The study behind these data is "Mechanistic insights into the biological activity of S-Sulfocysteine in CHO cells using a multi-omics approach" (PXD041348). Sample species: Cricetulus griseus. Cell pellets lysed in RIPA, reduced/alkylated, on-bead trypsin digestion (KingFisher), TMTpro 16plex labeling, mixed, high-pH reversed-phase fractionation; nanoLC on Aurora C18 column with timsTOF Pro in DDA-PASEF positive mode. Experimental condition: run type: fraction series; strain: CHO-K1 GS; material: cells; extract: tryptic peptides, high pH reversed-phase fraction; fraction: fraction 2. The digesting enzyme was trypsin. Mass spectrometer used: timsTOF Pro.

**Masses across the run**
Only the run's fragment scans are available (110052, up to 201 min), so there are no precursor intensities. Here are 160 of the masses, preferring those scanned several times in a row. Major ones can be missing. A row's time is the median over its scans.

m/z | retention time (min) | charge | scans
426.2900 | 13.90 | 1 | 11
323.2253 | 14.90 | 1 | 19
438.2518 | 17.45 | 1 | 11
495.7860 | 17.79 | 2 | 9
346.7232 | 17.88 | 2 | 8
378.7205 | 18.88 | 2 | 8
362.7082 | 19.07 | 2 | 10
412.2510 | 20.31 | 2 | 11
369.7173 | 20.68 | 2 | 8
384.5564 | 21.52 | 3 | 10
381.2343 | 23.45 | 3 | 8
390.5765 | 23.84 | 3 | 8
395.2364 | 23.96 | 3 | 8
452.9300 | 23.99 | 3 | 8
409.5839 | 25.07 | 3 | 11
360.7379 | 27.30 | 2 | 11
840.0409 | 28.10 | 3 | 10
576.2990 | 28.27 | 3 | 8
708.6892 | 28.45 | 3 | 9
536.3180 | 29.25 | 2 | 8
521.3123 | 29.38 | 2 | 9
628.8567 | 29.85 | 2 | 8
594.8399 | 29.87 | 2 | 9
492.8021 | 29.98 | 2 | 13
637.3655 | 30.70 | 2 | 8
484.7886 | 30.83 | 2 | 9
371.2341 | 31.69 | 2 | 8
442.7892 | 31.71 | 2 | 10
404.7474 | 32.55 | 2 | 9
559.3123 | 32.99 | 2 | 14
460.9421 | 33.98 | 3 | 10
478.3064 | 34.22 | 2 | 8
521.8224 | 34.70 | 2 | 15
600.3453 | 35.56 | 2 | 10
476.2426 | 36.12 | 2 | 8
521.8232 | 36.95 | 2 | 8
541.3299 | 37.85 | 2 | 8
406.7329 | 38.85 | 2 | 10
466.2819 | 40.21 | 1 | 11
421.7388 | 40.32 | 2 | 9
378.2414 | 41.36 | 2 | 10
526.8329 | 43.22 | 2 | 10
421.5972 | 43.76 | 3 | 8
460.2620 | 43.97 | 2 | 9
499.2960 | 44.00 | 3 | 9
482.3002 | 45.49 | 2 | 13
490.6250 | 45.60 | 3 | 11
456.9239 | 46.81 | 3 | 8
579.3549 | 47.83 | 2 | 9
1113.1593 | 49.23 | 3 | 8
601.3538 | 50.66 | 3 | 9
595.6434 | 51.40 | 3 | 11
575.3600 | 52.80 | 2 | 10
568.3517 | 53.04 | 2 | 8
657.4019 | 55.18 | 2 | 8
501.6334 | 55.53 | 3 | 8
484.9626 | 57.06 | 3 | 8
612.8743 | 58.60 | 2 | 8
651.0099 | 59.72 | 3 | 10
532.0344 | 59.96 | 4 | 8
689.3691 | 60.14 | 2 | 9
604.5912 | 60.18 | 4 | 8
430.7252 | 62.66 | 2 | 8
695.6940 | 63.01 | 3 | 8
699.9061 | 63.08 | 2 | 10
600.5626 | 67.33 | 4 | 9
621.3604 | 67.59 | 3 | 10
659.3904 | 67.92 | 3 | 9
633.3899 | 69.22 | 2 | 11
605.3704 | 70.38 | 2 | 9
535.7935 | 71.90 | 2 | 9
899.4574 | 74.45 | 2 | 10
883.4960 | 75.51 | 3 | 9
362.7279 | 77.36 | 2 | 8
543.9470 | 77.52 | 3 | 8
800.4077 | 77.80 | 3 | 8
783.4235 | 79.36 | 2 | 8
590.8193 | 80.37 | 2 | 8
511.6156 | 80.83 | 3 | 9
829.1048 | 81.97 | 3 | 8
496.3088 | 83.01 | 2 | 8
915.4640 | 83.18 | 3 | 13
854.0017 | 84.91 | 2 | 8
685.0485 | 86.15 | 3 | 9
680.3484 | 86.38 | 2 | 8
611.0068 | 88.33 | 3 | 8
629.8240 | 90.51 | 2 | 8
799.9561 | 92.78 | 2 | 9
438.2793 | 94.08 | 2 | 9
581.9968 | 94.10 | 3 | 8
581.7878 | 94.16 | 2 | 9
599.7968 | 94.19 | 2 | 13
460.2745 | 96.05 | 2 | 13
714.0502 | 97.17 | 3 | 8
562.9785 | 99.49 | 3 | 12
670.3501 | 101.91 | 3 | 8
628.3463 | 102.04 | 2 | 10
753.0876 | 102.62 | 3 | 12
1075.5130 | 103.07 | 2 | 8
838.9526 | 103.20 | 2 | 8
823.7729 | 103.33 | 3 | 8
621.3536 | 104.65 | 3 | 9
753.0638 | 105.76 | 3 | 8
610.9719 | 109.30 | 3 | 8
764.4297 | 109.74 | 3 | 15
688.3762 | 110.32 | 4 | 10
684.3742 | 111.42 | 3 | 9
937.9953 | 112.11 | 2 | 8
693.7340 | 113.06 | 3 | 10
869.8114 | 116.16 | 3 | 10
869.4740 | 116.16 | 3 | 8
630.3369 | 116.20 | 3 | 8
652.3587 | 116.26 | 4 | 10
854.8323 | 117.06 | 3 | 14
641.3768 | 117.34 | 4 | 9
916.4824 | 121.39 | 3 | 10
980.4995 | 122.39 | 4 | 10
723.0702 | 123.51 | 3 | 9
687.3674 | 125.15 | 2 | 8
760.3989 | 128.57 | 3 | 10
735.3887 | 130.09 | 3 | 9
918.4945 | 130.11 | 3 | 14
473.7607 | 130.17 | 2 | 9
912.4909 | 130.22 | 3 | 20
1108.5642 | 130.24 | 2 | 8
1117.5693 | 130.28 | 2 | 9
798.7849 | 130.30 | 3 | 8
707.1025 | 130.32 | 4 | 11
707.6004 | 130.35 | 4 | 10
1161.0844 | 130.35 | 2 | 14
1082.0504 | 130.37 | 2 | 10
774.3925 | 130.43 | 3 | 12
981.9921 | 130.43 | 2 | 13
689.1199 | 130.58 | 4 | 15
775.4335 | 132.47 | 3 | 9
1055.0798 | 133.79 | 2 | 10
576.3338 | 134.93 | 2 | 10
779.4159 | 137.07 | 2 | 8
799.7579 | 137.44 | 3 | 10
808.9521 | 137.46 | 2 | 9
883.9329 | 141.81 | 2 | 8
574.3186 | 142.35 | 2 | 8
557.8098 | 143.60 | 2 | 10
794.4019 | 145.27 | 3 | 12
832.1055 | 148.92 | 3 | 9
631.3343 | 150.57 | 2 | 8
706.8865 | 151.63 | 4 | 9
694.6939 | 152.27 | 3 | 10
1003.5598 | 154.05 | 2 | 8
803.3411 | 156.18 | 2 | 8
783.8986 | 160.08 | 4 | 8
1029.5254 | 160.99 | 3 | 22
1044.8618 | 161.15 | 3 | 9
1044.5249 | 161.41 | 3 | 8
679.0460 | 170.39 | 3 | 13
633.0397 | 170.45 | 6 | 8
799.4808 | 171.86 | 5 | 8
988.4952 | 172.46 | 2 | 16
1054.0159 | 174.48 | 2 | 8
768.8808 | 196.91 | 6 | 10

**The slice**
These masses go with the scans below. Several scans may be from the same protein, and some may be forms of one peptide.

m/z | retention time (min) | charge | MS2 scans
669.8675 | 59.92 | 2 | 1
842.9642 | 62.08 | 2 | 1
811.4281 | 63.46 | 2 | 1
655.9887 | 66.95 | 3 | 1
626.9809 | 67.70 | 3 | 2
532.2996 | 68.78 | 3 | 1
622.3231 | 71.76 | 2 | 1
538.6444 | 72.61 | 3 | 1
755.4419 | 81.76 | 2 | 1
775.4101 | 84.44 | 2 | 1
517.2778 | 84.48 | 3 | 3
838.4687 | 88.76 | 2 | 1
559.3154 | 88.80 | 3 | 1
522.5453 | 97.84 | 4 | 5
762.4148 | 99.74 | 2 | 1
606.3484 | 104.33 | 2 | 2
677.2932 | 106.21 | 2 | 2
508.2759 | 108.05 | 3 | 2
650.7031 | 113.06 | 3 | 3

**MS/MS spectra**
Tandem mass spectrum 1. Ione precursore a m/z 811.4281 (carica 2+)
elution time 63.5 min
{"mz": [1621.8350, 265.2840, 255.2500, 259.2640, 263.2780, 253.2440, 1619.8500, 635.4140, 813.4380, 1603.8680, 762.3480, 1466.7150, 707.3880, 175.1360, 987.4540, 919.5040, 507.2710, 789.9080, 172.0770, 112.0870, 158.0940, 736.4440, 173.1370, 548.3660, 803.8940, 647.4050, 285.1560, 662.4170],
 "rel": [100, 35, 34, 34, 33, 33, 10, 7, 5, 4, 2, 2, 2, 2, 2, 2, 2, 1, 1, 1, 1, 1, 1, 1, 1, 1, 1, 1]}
Candidate sequences:
  [TMTpro]-SDESYTPSK[TMTpro]: fairly confident, 90%
Labelled peaks: 507.2710 -> b2+; 635.4140 -> y3+; 736.4440 -> y4+; 987.4540 -> b6+

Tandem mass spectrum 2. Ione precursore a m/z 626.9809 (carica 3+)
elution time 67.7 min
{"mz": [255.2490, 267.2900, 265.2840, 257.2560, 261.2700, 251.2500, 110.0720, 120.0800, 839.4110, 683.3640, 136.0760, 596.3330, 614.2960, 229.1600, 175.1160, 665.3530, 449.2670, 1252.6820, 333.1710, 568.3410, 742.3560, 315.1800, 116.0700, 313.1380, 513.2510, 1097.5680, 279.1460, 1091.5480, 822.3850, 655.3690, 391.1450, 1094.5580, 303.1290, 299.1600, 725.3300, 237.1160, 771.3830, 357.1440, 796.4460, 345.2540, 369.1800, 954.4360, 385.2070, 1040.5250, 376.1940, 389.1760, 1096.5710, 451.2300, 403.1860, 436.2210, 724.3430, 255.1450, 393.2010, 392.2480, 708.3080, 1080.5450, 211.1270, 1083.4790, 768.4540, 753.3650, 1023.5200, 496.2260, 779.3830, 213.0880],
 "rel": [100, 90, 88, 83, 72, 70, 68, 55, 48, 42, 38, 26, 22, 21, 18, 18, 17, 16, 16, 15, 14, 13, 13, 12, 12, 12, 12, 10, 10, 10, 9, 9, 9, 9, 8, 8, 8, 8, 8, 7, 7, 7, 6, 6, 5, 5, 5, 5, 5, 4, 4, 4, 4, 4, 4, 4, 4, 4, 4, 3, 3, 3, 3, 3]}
Candidate sequences:
  [TMTpro]-SGFSLEDPQTHSNR: confident, 99%
Labelled peaks: 110.0720 -> immonium H; 120.0800 -> immonium F; 175.1160 -> y1+; 376.1940 -> y3+; 392.2480 -> b1+; 449.2670 -> b2+; 496.2260 -> y4-NH3+; 513.2510 -> y4+; 568.3410 -> a3+; 596.3330 -> b3+; 614.2960 -> y5+; 655.3690 -> a4+; 665.3530 -> b4-H2O+; 683.3640 -> b4+; 724.3430 -> y6-H2O+; 725.3300 -> y6-NH3+; 742.3560 -> y6+; 768.4540 -> a5+; 796.4460 -> b5+; 822.3850 -> y7-NH3+; 839.4110 -> y7+; 954.4360 -> y8+; 1040.5250 -> b7+; 1083.4790 -> y9+

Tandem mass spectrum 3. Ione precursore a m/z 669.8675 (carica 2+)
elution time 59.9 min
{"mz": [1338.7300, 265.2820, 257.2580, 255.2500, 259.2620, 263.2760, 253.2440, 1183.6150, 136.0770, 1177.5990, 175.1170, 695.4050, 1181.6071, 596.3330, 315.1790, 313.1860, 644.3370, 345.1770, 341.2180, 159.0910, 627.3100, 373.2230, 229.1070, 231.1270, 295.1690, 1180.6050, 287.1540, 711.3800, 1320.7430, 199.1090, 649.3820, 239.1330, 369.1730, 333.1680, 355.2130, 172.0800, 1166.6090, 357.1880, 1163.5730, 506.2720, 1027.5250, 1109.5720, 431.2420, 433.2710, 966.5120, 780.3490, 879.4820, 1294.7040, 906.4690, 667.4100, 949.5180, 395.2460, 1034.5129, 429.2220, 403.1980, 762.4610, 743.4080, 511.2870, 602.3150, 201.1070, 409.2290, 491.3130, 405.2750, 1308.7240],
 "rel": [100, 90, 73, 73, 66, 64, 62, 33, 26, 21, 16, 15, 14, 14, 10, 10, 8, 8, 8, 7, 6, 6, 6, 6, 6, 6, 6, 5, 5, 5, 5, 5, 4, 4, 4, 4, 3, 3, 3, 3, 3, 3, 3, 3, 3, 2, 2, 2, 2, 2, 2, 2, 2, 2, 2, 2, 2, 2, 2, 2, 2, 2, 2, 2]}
Candidate sequences:
  [TMTpro]-GAYVPSSPTR: fairly confident, 90%
Labelled peaks: 136.0770 -> immonium Y; 175.1170 -> y1+; 355.2130 -> y3-H2O+; 373.2230 -> y3+; 405.2750 -> a2+; 433.2710 -> b2+; 596.3330 -> b3+; 627.3100 -> y6-NH3+; 644.3370 -> y6+; 667.4100 -> a4+; 695.4050 -> b4+; 743.4080 -> y7+; 879.4820 -> b6+; 906.4690 -> y8+; 966.5120 -> b7+; 1338.7300 -> prec+

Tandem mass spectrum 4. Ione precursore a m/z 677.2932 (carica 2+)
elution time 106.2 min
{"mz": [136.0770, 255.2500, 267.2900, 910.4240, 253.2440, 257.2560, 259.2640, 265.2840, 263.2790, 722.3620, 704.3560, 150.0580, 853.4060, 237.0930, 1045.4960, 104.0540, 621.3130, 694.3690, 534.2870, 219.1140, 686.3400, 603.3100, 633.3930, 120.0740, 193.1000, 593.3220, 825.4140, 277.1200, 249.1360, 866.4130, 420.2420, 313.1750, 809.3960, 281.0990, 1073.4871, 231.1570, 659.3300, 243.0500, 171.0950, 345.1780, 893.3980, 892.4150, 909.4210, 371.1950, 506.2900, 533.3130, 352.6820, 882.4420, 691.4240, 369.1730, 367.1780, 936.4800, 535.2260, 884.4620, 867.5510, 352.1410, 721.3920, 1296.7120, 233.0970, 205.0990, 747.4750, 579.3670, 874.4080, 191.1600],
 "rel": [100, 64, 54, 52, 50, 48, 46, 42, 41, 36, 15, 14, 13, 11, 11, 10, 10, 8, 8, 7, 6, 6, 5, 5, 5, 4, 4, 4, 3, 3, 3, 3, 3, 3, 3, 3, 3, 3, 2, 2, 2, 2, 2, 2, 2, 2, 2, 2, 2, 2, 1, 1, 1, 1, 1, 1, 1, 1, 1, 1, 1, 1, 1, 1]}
Candidate sequences:
  [TMTpro]-DNSTMGYMM: confident, 99%
Labelled peaks: 104.0540 -> immonium M; 136.0770 -> immonium Y; 150.0580 -> y1+; 281.0990 -> y2+; 420.2420 -> b1+; 506.2900 -> a2+; 534.2870 -> b2+; 593.3220 -> a3+; 603.3100 -> b3-H2O+; 621.3130 -> b3+; 694.3690 -> a4+; 704.3560 -> b4-H2O+; 722.3620 -> b4+; 853.4060 -> b5+; 892.4150 -> b6-H2O+; 893.3980 -> b6-NH3+; 910.4240 -> b6+; 1045.4960 -> a7+; 1073.4871 -> b7+

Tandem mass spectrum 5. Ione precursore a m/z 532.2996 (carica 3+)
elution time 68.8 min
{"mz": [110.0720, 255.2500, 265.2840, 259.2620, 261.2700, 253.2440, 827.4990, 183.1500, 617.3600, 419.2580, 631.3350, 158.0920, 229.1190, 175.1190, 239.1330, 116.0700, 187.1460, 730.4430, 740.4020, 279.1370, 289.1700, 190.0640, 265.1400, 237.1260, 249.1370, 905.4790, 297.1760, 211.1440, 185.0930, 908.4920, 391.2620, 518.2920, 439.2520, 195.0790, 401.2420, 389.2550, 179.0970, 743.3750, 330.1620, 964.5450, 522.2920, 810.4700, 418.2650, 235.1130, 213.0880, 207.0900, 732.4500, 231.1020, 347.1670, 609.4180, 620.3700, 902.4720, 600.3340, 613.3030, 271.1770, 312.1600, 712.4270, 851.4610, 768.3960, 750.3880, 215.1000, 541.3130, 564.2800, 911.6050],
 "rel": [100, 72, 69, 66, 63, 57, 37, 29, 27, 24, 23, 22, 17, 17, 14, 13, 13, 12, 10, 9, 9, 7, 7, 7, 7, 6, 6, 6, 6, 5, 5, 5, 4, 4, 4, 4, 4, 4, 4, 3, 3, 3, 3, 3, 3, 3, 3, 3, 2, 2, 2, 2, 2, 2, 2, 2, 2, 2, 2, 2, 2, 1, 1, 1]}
Candidate sequences:
  [TMTpro]-NPDHPIVETLR: confident, 99%
Labelled peaks: 110.0720 -> immonium H; 158.0920 -> y1-NH3+; 175.1190 -> y1+; 271.1770 -> y2-NH3+; 389.2550 -> y3+; 391.2620 -> a1+; 419.2580 -> b1+; 439.2520 -> int(PIVE); 518.2920 -> y4+; 600.3340 -> y5-NH3+; 617.3600 -> y5+; 631.3350 -> b3+; 712.4270 -> y6-H2O+; 730.4430 -> y6+; 740.4020 -> a4+; 750.3880 -> b4-H2O+; 768.3960 -> b4+; 810.4700 -> y7-NH3+; 827.4990 -> y7+; 964.5450 -> y8+

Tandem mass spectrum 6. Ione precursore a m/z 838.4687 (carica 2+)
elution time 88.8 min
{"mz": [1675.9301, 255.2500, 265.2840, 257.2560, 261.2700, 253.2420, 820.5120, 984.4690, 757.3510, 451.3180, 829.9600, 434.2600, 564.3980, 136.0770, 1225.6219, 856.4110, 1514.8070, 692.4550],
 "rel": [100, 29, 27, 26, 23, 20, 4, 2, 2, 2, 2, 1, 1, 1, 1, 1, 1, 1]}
Candidate sequences:
  [TMTpro]-EYC[Carbamidomethyl]VQQLK[TMTpro]: fairly confident, 90%
Labelled peaks: 136.0770 -> immonium Y; 451.3180 -> y1+; 564.3980 -> y2+; 692.4550 -> y3+; 757.3510 -> b3+; 820.5120 -> y4+; 829.9600 -> prec-NH3++; 856.4110 -> b4+; 984.4690 -> b5+; 1225.6219 -> b7+

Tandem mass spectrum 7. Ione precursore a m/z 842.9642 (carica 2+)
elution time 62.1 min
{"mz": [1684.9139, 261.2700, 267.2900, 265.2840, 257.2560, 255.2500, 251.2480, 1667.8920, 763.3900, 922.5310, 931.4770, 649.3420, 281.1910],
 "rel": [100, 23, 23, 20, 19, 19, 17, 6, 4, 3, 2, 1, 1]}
Candidate sequences:
  [TMTpro]-EQSNPAMATK[TMTpro]: fairly confident, 90%
Labelled peaks: 649.3420 -> b3+; 763.3900 -> b4+; 922.5310 -> y6+; 931.4770 -> b6+; 1684.9139 -> prec+

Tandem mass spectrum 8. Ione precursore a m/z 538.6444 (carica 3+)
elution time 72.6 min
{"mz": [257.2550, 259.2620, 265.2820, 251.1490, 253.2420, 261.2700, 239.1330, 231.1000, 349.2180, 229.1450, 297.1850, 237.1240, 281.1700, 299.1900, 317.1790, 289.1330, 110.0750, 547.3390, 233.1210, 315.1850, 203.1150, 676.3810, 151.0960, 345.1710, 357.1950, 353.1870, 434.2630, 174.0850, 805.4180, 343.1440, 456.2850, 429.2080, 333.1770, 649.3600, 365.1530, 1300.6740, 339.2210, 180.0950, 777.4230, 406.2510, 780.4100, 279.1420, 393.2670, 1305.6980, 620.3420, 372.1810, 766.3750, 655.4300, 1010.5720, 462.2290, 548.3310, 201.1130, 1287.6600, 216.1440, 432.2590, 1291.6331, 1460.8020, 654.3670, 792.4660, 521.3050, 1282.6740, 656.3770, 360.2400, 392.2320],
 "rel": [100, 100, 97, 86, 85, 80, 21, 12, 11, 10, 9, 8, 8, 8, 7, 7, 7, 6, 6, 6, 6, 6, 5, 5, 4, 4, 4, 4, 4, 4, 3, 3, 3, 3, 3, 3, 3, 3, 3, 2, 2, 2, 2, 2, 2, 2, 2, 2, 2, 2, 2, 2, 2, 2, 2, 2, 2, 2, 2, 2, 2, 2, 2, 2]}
Candidate sequences:
  [TMTpro]-EIEEAMK[TMTpro]R: fairly confident, 85%
Labelled peaks: 434.2630 -> b1+; 547.3390 -> b2+; 676.3810 -> b3+; 792.4660 -> y4-NH3+; 805.4180 -> b4+

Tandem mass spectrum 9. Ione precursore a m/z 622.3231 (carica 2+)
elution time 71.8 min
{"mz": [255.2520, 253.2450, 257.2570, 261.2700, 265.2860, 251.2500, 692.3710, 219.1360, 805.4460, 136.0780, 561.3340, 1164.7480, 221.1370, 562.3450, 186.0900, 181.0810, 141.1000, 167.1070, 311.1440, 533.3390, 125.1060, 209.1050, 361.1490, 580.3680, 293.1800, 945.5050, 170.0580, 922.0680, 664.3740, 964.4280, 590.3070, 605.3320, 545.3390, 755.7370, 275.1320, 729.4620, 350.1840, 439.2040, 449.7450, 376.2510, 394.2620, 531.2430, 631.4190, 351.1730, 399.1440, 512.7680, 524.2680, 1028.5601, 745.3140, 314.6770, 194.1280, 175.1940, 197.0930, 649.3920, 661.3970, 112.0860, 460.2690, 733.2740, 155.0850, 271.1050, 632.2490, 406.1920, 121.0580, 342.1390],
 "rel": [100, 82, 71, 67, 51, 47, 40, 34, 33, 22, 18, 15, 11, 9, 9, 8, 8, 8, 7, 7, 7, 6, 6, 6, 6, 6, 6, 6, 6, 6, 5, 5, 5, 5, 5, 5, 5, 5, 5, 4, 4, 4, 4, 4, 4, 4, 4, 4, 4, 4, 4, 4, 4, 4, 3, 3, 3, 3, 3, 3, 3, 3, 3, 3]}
Candidate sequences:
  [TMTpro]-AANMIPAHD: leaning, 65%
Labelled peaks: 271.1050 -> y2+; 342.1390 -> y3+; 376.2510 -> b1+; 533.3390 -> a3+; 561.3340 -> b3+; 664.3740 -> a4+; 692.3710 -> b4+; 805.4460 -> b5+

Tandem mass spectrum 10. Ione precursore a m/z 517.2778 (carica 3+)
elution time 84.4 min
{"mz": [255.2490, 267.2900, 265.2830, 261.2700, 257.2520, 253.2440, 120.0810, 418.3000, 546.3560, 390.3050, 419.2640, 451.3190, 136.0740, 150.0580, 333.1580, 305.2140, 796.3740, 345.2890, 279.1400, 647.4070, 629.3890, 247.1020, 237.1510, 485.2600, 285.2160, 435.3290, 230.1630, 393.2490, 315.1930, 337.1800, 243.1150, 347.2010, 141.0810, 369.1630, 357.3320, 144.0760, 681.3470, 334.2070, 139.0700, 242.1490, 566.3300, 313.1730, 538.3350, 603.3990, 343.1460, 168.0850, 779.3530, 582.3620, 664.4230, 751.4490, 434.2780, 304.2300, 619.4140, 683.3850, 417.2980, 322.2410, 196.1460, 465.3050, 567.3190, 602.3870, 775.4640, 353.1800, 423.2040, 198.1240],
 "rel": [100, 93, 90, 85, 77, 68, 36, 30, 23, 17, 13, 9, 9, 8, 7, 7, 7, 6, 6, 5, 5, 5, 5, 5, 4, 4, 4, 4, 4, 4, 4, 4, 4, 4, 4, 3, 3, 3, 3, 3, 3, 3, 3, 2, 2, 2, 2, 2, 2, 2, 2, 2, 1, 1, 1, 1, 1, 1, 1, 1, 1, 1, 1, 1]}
Candidate sequences:
  [TMTpro]-NFDDATMK[TMTpro]: fairly confident, 90%
Labelled peaks: 120.0810 -> immonium F; 305.2140 -> whole tag; 419.2640 -> b1+; 451.3190 -> y1+; 538.3350 -> a2+; 566.3300 -> b2+; 582.3620 -> y2+; 681.3470 -> b3+; 779.3530 -> b4-NH3+; 796.3740 -> b4+

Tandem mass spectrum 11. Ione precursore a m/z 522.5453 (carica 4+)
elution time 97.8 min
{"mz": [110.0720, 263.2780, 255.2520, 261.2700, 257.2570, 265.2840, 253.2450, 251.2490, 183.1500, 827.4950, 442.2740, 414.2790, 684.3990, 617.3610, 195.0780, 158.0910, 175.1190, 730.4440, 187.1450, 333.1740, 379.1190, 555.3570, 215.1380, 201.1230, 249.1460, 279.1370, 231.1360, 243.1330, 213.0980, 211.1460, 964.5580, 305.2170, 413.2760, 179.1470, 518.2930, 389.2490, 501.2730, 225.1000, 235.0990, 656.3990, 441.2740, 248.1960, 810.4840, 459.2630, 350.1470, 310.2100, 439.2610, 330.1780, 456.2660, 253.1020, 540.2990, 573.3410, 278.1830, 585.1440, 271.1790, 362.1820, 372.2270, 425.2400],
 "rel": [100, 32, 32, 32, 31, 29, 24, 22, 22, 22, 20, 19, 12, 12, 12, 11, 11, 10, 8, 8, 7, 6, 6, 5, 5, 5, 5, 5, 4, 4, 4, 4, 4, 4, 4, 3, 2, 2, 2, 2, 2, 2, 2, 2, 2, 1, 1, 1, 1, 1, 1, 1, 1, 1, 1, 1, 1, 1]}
Compared with scan 5, the neutral mass is about 492.28 Da heavier. Recurring here: scan 5's y1+, y3+, y4+, y5+, y6+, y7+ and y8+.
Candidate sequences:
  [TMTpro]-HLEINPDHPIVETLR: confident, 99%
Labelled peaks: 110.0720 -> immonium H; 158.0910 -> y1-NH3+; 175.1190 -> y1+; 183.1500 -> int(PI-CO); 187.1450 -> int(TL-CO); 211.1460 -> int(PI); 215.1380 -> int(TL); 243.1330 -> int(LE); 271.1790 -> y2-NH3+; 278.1830 -> b2++; 305.2170 -> whole tag; 310.2100 -> int(PIV); 350.1470 -> int(PDH); 372.2270 -> y3-NH3+; 389.2490 -> y3+; 414.2790 -> a1+; 442.2740 -> b1+; 456.2660 -> b5++; 501.2730 -> y4-NH3+; 518.2930 -> y4+; 540.2990 -> y9++; 555.3570 -> b2+; 617.3610 -> y5+; 656.3990 -> a3+; 684.3990 -> b3+; 730.4440 -> y6+; 827.4950 -> y7+; 964.5580 -> y8+

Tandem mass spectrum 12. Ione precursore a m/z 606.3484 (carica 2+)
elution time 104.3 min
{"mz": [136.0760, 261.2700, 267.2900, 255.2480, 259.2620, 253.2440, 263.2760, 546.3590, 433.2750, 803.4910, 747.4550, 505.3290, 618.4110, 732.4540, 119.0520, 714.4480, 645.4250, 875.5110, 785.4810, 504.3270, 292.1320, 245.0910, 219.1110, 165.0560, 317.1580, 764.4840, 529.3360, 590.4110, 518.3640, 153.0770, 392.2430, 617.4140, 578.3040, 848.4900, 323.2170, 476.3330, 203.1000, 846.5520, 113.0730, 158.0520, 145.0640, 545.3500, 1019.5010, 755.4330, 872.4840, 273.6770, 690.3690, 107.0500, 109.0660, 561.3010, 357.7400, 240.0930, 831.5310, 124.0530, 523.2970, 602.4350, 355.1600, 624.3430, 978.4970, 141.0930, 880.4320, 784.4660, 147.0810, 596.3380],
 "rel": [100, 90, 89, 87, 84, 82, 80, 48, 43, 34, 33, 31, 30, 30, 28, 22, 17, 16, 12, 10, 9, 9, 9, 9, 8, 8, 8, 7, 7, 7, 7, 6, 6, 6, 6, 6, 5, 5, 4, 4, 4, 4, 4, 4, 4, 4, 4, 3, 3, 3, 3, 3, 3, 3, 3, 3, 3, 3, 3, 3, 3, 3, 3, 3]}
Candidate sequences:
  [TMTpro]-QIVSAVQY: fairly confident, 95%
Labelled peaks: 136.0760 -> immonium Y; 433.2750 -> b1+; 518.3640 -> a2+; 529.3360 -> b2-NH3+; 546.3590 -> b2+; 645.4250 -> b3+; 714.4480 -> b4-H2O+; 732.4540 -> b4+; 785.4810 -> b5-H2O+; 803.4910 -> b5+

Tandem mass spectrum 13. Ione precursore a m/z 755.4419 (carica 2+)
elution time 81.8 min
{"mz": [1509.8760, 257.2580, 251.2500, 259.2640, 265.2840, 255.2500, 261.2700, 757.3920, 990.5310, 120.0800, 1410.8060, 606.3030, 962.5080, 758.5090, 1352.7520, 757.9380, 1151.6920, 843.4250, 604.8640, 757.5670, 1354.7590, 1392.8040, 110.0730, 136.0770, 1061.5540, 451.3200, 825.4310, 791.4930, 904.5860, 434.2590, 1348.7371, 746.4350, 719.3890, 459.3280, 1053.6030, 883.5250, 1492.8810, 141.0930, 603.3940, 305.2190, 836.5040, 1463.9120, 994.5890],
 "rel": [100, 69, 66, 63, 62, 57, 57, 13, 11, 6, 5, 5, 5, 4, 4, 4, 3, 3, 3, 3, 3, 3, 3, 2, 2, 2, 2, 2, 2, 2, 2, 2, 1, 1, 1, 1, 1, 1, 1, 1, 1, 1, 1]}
Candidate sequences:
  [TMTpro]-EDGIPSRK[TMTpro]: fairly confident, 90%
Labelled peaks: 434.2590 -> b1+; 451.3200 -> y1+; 606.3030 -> b3+; 719.3890 -> b4+; 746.4350 -> prec-H2O++; 791.4930 -> y4+; 904.5860 -> y5+; 1509.8760 -> prec+

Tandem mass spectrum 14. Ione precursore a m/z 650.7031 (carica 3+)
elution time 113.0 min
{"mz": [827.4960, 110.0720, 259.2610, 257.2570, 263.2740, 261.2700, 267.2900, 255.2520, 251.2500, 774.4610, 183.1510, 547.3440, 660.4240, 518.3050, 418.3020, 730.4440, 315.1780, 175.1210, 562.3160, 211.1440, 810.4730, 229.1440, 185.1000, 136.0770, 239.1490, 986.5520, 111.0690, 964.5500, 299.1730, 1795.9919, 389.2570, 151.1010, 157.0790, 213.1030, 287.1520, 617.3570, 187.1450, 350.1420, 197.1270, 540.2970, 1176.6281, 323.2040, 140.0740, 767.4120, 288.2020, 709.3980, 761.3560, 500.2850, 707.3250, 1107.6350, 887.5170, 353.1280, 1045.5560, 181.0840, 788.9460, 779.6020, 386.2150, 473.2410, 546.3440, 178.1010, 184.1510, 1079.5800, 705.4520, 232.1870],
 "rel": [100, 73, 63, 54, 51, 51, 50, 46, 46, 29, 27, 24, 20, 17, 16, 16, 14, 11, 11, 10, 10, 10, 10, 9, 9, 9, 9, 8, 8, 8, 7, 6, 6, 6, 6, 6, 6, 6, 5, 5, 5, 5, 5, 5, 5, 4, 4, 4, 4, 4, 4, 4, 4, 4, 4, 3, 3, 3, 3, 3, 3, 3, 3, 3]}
Compared with scan 11, the neutral mass is about 137.06 Da lighter. The peaks in common include that scan's y1+, y3+, y5+, y6+, y7+, y8+ and y9++. Shifted by that mass: scan 11's b2+ to 418.3020 (b1+ here), b3+ to 547.3440 (b2+ here).
Candidate sequences:
  [TMTpro]-LEINPDHPIVETLR: confident, 99%
Labelled peaks: 110.0720 -> immonium H; 175.1210 -> y1+; 288.2020 -> y2+; 389.2570 -> y3+; 418.3020 -> b1+; 500.2850 -> y4-H2O+; 540.2970 -> y9++; 547.3440 -> b2+; 562.3160 -> b7++; 617.3570 -> y5+; 660.4240 -> b3+; 730.4440 -> y6+; 774.4610 -> b4+; 810.4730 -> y7-NH3+; 827.4960 -> y7+; 964.5500 -> y8+; 986.5520 -> b6+; 1079.5800 -> y9+; 1176.6281 -> y10+

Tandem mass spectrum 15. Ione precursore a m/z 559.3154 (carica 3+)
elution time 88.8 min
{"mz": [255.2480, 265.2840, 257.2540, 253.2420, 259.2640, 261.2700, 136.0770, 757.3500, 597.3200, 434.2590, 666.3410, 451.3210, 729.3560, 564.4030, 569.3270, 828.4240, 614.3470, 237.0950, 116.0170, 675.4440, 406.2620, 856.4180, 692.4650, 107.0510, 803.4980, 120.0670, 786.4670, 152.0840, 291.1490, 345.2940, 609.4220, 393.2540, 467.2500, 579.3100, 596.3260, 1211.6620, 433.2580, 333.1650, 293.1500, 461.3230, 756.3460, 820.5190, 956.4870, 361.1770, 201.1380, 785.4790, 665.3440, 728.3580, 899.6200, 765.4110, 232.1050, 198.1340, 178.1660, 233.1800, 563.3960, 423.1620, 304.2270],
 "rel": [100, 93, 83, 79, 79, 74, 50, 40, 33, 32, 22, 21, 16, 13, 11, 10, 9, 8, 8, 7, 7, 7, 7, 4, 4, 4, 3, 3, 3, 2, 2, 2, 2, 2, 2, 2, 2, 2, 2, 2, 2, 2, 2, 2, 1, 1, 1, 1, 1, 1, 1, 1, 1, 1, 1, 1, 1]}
The same neutral mass as scan 6, in a different charge state and at about the same time. Recurring here: that scan's b3+, b4+, y1+, y2+, y3+ and y4+.
Candidate sequences:
  [TMTpro]-EYC[Carbamidomethyl]VQQLK[TMTpro]: confident, 99%
Labelled peaks: 136.0770 -> immonium Y; 406.2620 -> a1+; 434.2590 -> b1+; 451.3210 -> y1+; 564.4030 -> y2+; 569.3270 -> a2+; 579.3100 -> b2-H2O+; 597.3200 -> b2+; 692.4650 -> y3+; 729.3560 -> a3+; 757.3500 -> b3+; 803.4980 -> y4-NH3+; 820.5190 -> y4+; 828.4240 -> a4+; 856.4180 -> b4+

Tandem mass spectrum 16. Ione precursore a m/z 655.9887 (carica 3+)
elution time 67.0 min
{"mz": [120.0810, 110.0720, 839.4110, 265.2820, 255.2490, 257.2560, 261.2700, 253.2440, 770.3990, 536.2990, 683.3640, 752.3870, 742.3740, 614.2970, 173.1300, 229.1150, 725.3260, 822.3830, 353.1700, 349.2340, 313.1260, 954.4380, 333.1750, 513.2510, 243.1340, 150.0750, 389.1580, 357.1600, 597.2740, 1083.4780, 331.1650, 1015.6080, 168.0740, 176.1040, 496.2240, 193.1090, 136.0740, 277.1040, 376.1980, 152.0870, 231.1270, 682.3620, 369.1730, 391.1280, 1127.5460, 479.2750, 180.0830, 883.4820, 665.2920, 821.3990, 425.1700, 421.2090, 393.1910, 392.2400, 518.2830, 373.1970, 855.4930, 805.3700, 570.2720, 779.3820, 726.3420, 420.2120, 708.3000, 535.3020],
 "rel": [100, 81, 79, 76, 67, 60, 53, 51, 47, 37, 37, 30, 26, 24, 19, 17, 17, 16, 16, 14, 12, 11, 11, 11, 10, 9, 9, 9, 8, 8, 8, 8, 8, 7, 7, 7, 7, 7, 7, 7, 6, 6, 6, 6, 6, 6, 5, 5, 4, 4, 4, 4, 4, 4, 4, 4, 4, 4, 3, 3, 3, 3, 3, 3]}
Against scan 2, the neutral mass is about 87.02 Da heavier. Recurring here: scan 2's b1+, y3+, y4+, y5+, y7+, y8+ and y9+. Moved by the same mass: that scan's b2+ to 536.2990 (b3+ here), b3+ to 683.3640 (b4+ here), b4+ to 770.3990 (b5+ here), b5+ to 883.4820 (b6+ here), b7+ to 1127.5460 (b8+ here).
Candidate sequences:
  [TMTpro]-SSGFSLEDPQTHSNR: confident, 99%
Labelled peaks: 110.0720 -> immonium H; 120.0810 -> immonium F; 243.1340 -> int(LE); 376.1980 -> y3+; 392.2400 -> b1+; 420.2120 -> y7++; 479.2750 -> b2+; 496.2240 -> y4-NH3+; 513.2510 -> y4+; 518.2830 -> b3-H2O+; 536.2990 -> b3+; 597.2740 -> y5-NH3+; 614.2970 -> y5+; 683.3640 -> b4+; 725.3260 -> y6-NH3+; 752.3870 -> b5-H2O+; 770.3990 -> b5+; 821.3990 -> y7-H2O+; 822.3830 -> y7-NH3+; 839.4110 -> y7+; 855.4930 -> a6+; 883.4820 -> b6+; 954.4380 -> y8+; 1083.4780 -> y9+; 1127.5460 -> b8+

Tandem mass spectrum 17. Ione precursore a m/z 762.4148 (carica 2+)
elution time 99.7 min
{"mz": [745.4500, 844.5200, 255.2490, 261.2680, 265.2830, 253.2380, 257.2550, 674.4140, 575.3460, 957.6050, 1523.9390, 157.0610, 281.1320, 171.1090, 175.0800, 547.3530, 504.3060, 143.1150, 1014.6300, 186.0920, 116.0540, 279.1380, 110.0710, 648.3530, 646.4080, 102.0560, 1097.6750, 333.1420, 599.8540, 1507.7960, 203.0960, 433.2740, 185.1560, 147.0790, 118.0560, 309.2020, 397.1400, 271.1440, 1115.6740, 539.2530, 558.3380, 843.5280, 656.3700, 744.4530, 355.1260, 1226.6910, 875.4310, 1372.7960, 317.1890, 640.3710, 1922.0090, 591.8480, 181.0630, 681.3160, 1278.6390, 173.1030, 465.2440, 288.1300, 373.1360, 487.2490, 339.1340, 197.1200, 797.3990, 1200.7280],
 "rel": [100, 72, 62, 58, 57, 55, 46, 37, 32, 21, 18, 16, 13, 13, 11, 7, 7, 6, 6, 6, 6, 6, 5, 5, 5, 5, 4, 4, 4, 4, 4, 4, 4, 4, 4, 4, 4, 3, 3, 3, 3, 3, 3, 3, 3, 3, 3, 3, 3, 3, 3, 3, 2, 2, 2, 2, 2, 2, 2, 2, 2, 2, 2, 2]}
Candidate sequences:
  [TMTpro]-QAAVAVLGTESSS: confident, 99%
Labelled peaks: 102.0560 -> immonium E; 433.2740 -> b1+; 504.3060 -> b2+; 547.3530 -> a3+; 575.3460 -> b3+; 674.4140 -> b4+; 745.4500 -> b5+; 844.5200 -> b6+; 957.6050 -> b7+; 1014.6300 -> b8+; 1115.6740 -> b9+

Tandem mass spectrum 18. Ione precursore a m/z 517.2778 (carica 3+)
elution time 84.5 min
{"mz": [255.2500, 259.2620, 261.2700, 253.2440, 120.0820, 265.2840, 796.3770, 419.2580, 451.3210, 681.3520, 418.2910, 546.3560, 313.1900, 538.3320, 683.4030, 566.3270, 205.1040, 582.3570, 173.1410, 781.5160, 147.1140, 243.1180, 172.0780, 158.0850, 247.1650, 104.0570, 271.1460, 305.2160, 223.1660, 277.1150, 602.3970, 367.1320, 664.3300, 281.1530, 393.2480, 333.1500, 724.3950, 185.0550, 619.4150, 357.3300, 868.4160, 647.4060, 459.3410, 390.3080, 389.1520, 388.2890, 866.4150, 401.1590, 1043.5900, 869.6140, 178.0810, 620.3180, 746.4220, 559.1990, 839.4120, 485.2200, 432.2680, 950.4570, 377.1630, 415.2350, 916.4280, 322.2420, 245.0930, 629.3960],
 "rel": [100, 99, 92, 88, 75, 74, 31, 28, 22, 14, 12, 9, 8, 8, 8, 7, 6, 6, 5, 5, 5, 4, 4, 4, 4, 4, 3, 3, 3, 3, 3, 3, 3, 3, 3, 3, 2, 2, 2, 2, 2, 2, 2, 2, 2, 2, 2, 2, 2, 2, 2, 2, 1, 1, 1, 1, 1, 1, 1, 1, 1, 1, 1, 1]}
Same precursor as scan 10 and at about the same time. Shared peaks include scan 10's b1+, b2+, b3+, b4+, y1+ and y2+.
Candidate sequences:
  [TMTpro]-NFDDATMK[TMTpro]: confident, 99%
Labelled peaks: 120.0820 -> immonium F; 305.2160 -> whole tag; 419.2580 -> b1+; 451.3210 -> y1+; 538.3320 -> a2+; 566.3270 -> b2+; 582.3570 -> y2+; 664.3300 -> b3-NH3+; 681.3520 -> b3+; 683.4030 -> y3+; 796.3770 -> b4+; 950.4570 -> b6-H2O+

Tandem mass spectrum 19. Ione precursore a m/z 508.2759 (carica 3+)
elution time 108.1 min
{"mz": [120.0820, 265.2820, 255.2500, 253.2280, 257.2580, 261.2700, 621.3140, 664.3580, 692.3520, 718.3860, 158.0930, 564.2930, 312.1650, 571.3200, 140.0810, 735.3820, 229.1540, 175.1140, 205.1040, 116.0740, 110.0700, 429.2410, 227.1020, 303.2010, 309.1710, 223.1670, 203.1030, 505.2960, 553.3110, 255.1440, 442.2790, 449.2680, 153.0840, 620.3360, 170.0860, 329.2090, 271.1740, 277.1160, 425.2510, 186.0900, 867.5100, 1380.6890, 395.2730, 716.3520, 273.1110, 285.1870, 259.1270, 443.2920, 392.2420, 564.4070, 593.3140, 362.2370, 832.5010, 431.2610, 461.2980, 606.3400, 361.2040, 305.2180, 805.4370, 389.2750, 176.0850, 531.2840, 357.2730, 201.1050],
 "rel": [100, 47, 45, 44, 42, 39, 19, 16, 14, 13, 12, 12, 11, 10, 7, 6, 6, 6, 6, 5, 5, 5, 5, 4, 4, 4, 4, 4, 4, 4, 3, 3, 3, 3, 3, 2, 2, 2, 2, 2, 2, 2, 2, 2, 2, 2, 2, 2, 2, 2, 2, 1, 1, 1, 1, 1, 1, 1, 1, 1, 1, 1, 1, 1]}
Candidate sequences:
  [TMTpro]-GSDGAIFELGPR: confident, 99%
Labelled peaks: 120.0820 -> immonium F; 158.0930 -> y1-NH3+; 255.1440 -> y2-NH3+; 312.1650 -> y3-NH3+; 362.2370 -> b1+; 425.2510 -> y4-NH3+; 431.2610 -> b2-H2O+; 442.2790 -> y4+; 449.2680 -> b2+; 553.3110 -> y5-H2O+; 564.2930 -> b3+; 571.3200 -> y5+; 621.3140 -> b4+; 664.3580 -> a5+; 692.3520 -> b5+; 718.3860 -> y6+; 805.4370 -> b6+

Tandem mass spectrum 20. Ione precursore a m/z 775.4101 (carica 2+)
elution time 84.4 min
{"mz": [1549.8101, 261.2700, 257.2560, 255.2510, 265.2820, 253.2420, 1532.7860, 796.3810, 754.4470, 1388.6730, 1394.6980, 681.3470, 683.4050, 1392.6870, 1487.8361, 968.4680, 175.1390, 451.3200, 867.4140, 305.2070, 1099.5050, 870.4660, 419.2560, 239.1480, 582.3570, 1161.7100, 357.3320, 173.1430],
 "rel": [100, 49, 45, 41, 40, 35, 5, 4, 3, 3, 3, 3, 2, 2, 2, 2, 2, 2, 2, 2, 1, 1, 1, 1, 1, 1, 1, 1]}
The same neutral mass as scan 10, in a different charge state and at about the same time. The peaks in common include that scan's b1+, b3+, b4+, y1+ and y2+.
Candidate sequences:
  [TMTpro]-NFDDATMK[TMTpro]: fairly confident, 90%
Labelled peaks: 419.2560 -> b1+; 451.3200 -> y1+; 582.3570 -> y2+; 681.3470 -> b3+; 683.4050 -> y3+; 754.4470 -> y4+; 796.3810 -> b4+; 867.4140 -> b5+; 968.4680 -> b6+; 1099.5050 -> b7+; 1549.8101 -> prec+

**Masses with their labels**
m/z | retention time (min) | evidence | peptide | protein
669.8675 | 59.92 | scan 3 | [TMTpro]-GAYVPSSPTR | Equilibrative nucleoside transporter 4 (A0A061IA50)
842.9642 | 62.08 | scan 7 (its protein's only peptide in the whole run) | [TMTpro]-EQSNPAMATK[TMTpro] | Cdk7 (rests on one peptide)
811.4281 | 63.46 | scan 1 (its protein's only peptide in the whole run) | [TMTpro]-SDESYTPSK[TMTpro] | Anapc10 (rests on one peptide)
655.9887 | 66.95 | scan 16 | [TMTpro]-SSGFSLEDPQTHSNR | Heat shock protein 90 alpha (cytosolic), class B member 1 (A0A8C2MUK8)
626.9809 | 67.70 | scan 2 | [TMTpro]-SGFSLEDPQTHSNR | Heat shock protein 90 alpha (cytosolic), class B member 1 (A0A8C2MUK8)
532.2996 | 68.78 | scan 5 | [TMTpro]-NPDHPIVETLR | Heat shock protein 90 alpha (cytosolic), class B member 1 (A0A8C2MUK8)
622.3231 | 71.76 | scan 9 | [TMTpro]-AANMIPAHD (uncertain) | Equilibrative nucleoside transporter 4 (A0A061IA50), if the peptide is right
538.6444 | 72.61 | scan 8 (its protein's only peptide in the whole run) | [TMTpro]-EIEEAMK[TMTpro]R | Srsf11 (rests on one peptide)
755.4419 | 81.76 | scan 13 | [TMTpro]-EDGIPSRK[TMTpro] | Mark3
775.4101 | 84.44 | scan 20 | [TMTpro]-NFDDATMK[TMTpro] | Calponin (A0A061HZQ6)
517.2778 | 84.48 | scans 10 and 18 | [TMTpro]-NFDDATMK[TMTpro] | Calponin (A0A061HZQ6)
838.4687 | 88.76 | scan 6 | [TMTpro]-EYC[Carbamidomethyl]VQQLK[TMTpro] | Heat shock protein 90 alpha (cytosolic), class B member 1 (A0A8C2MUK8)
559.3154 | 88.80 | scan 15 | [TMTpro]-EYC[Carbamidomethyl]VQQLK[TMTpro] | Heat shock protein 90 alpha (cytosolic), class B member 1 (A0A8C2MUK8)
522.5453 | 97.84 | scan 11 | [TMTpro]-HLEINPDHPIVETLR | Heat shock protein 90 alpha (cytosolic), class B member 1 (A0A8C2MUK8)
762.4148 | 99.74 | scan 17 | [TMTpro]-QAAVAVLGTESSS | Ppox
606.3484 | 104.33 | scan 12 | [TMTpro]-QIVSAVQY | Mark3
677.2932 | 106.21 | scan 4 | [TMTpro]-DNSTMGYMM | Heat shock protein 90 alpha (cytosolic), class B member 1 (A0A8C2MUK8)
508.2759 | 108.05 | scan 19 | [TMTpro]-GSDGAIFELGPR | Ppox
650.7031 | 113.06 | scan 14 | [TMTpro]-LEINPDHPIVETLR | Heat shock protein 90 alpha (cytosolic), class B member 1 (A0A8C2MUK8)

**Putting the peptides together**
- Scans 2, 4, 5, 6, 11, 14, 15 and 16: 7 peptides of Heat shock protein 90 alpha (cytosolic), class B member 1 (LOC100754792, A0A8C2MUK8). These scans cover residues 519-526, 613-621, 625-639 and 665-679 of its 724 residues.
- Scans 12 and 13: 2 peptides of MAP/microtubule affinity-regulating kinase 3 (Mark3, A0A9J7JRJ8). These scans cover residues 290-297 and 576-583 of its 896 residues.
- Scans 17 and 19: 2 peptides of Protoporphyrinogen oxidase (Ppox, G3HU16). These scans cover residues 48-59 and 465-477 of its 477 residues.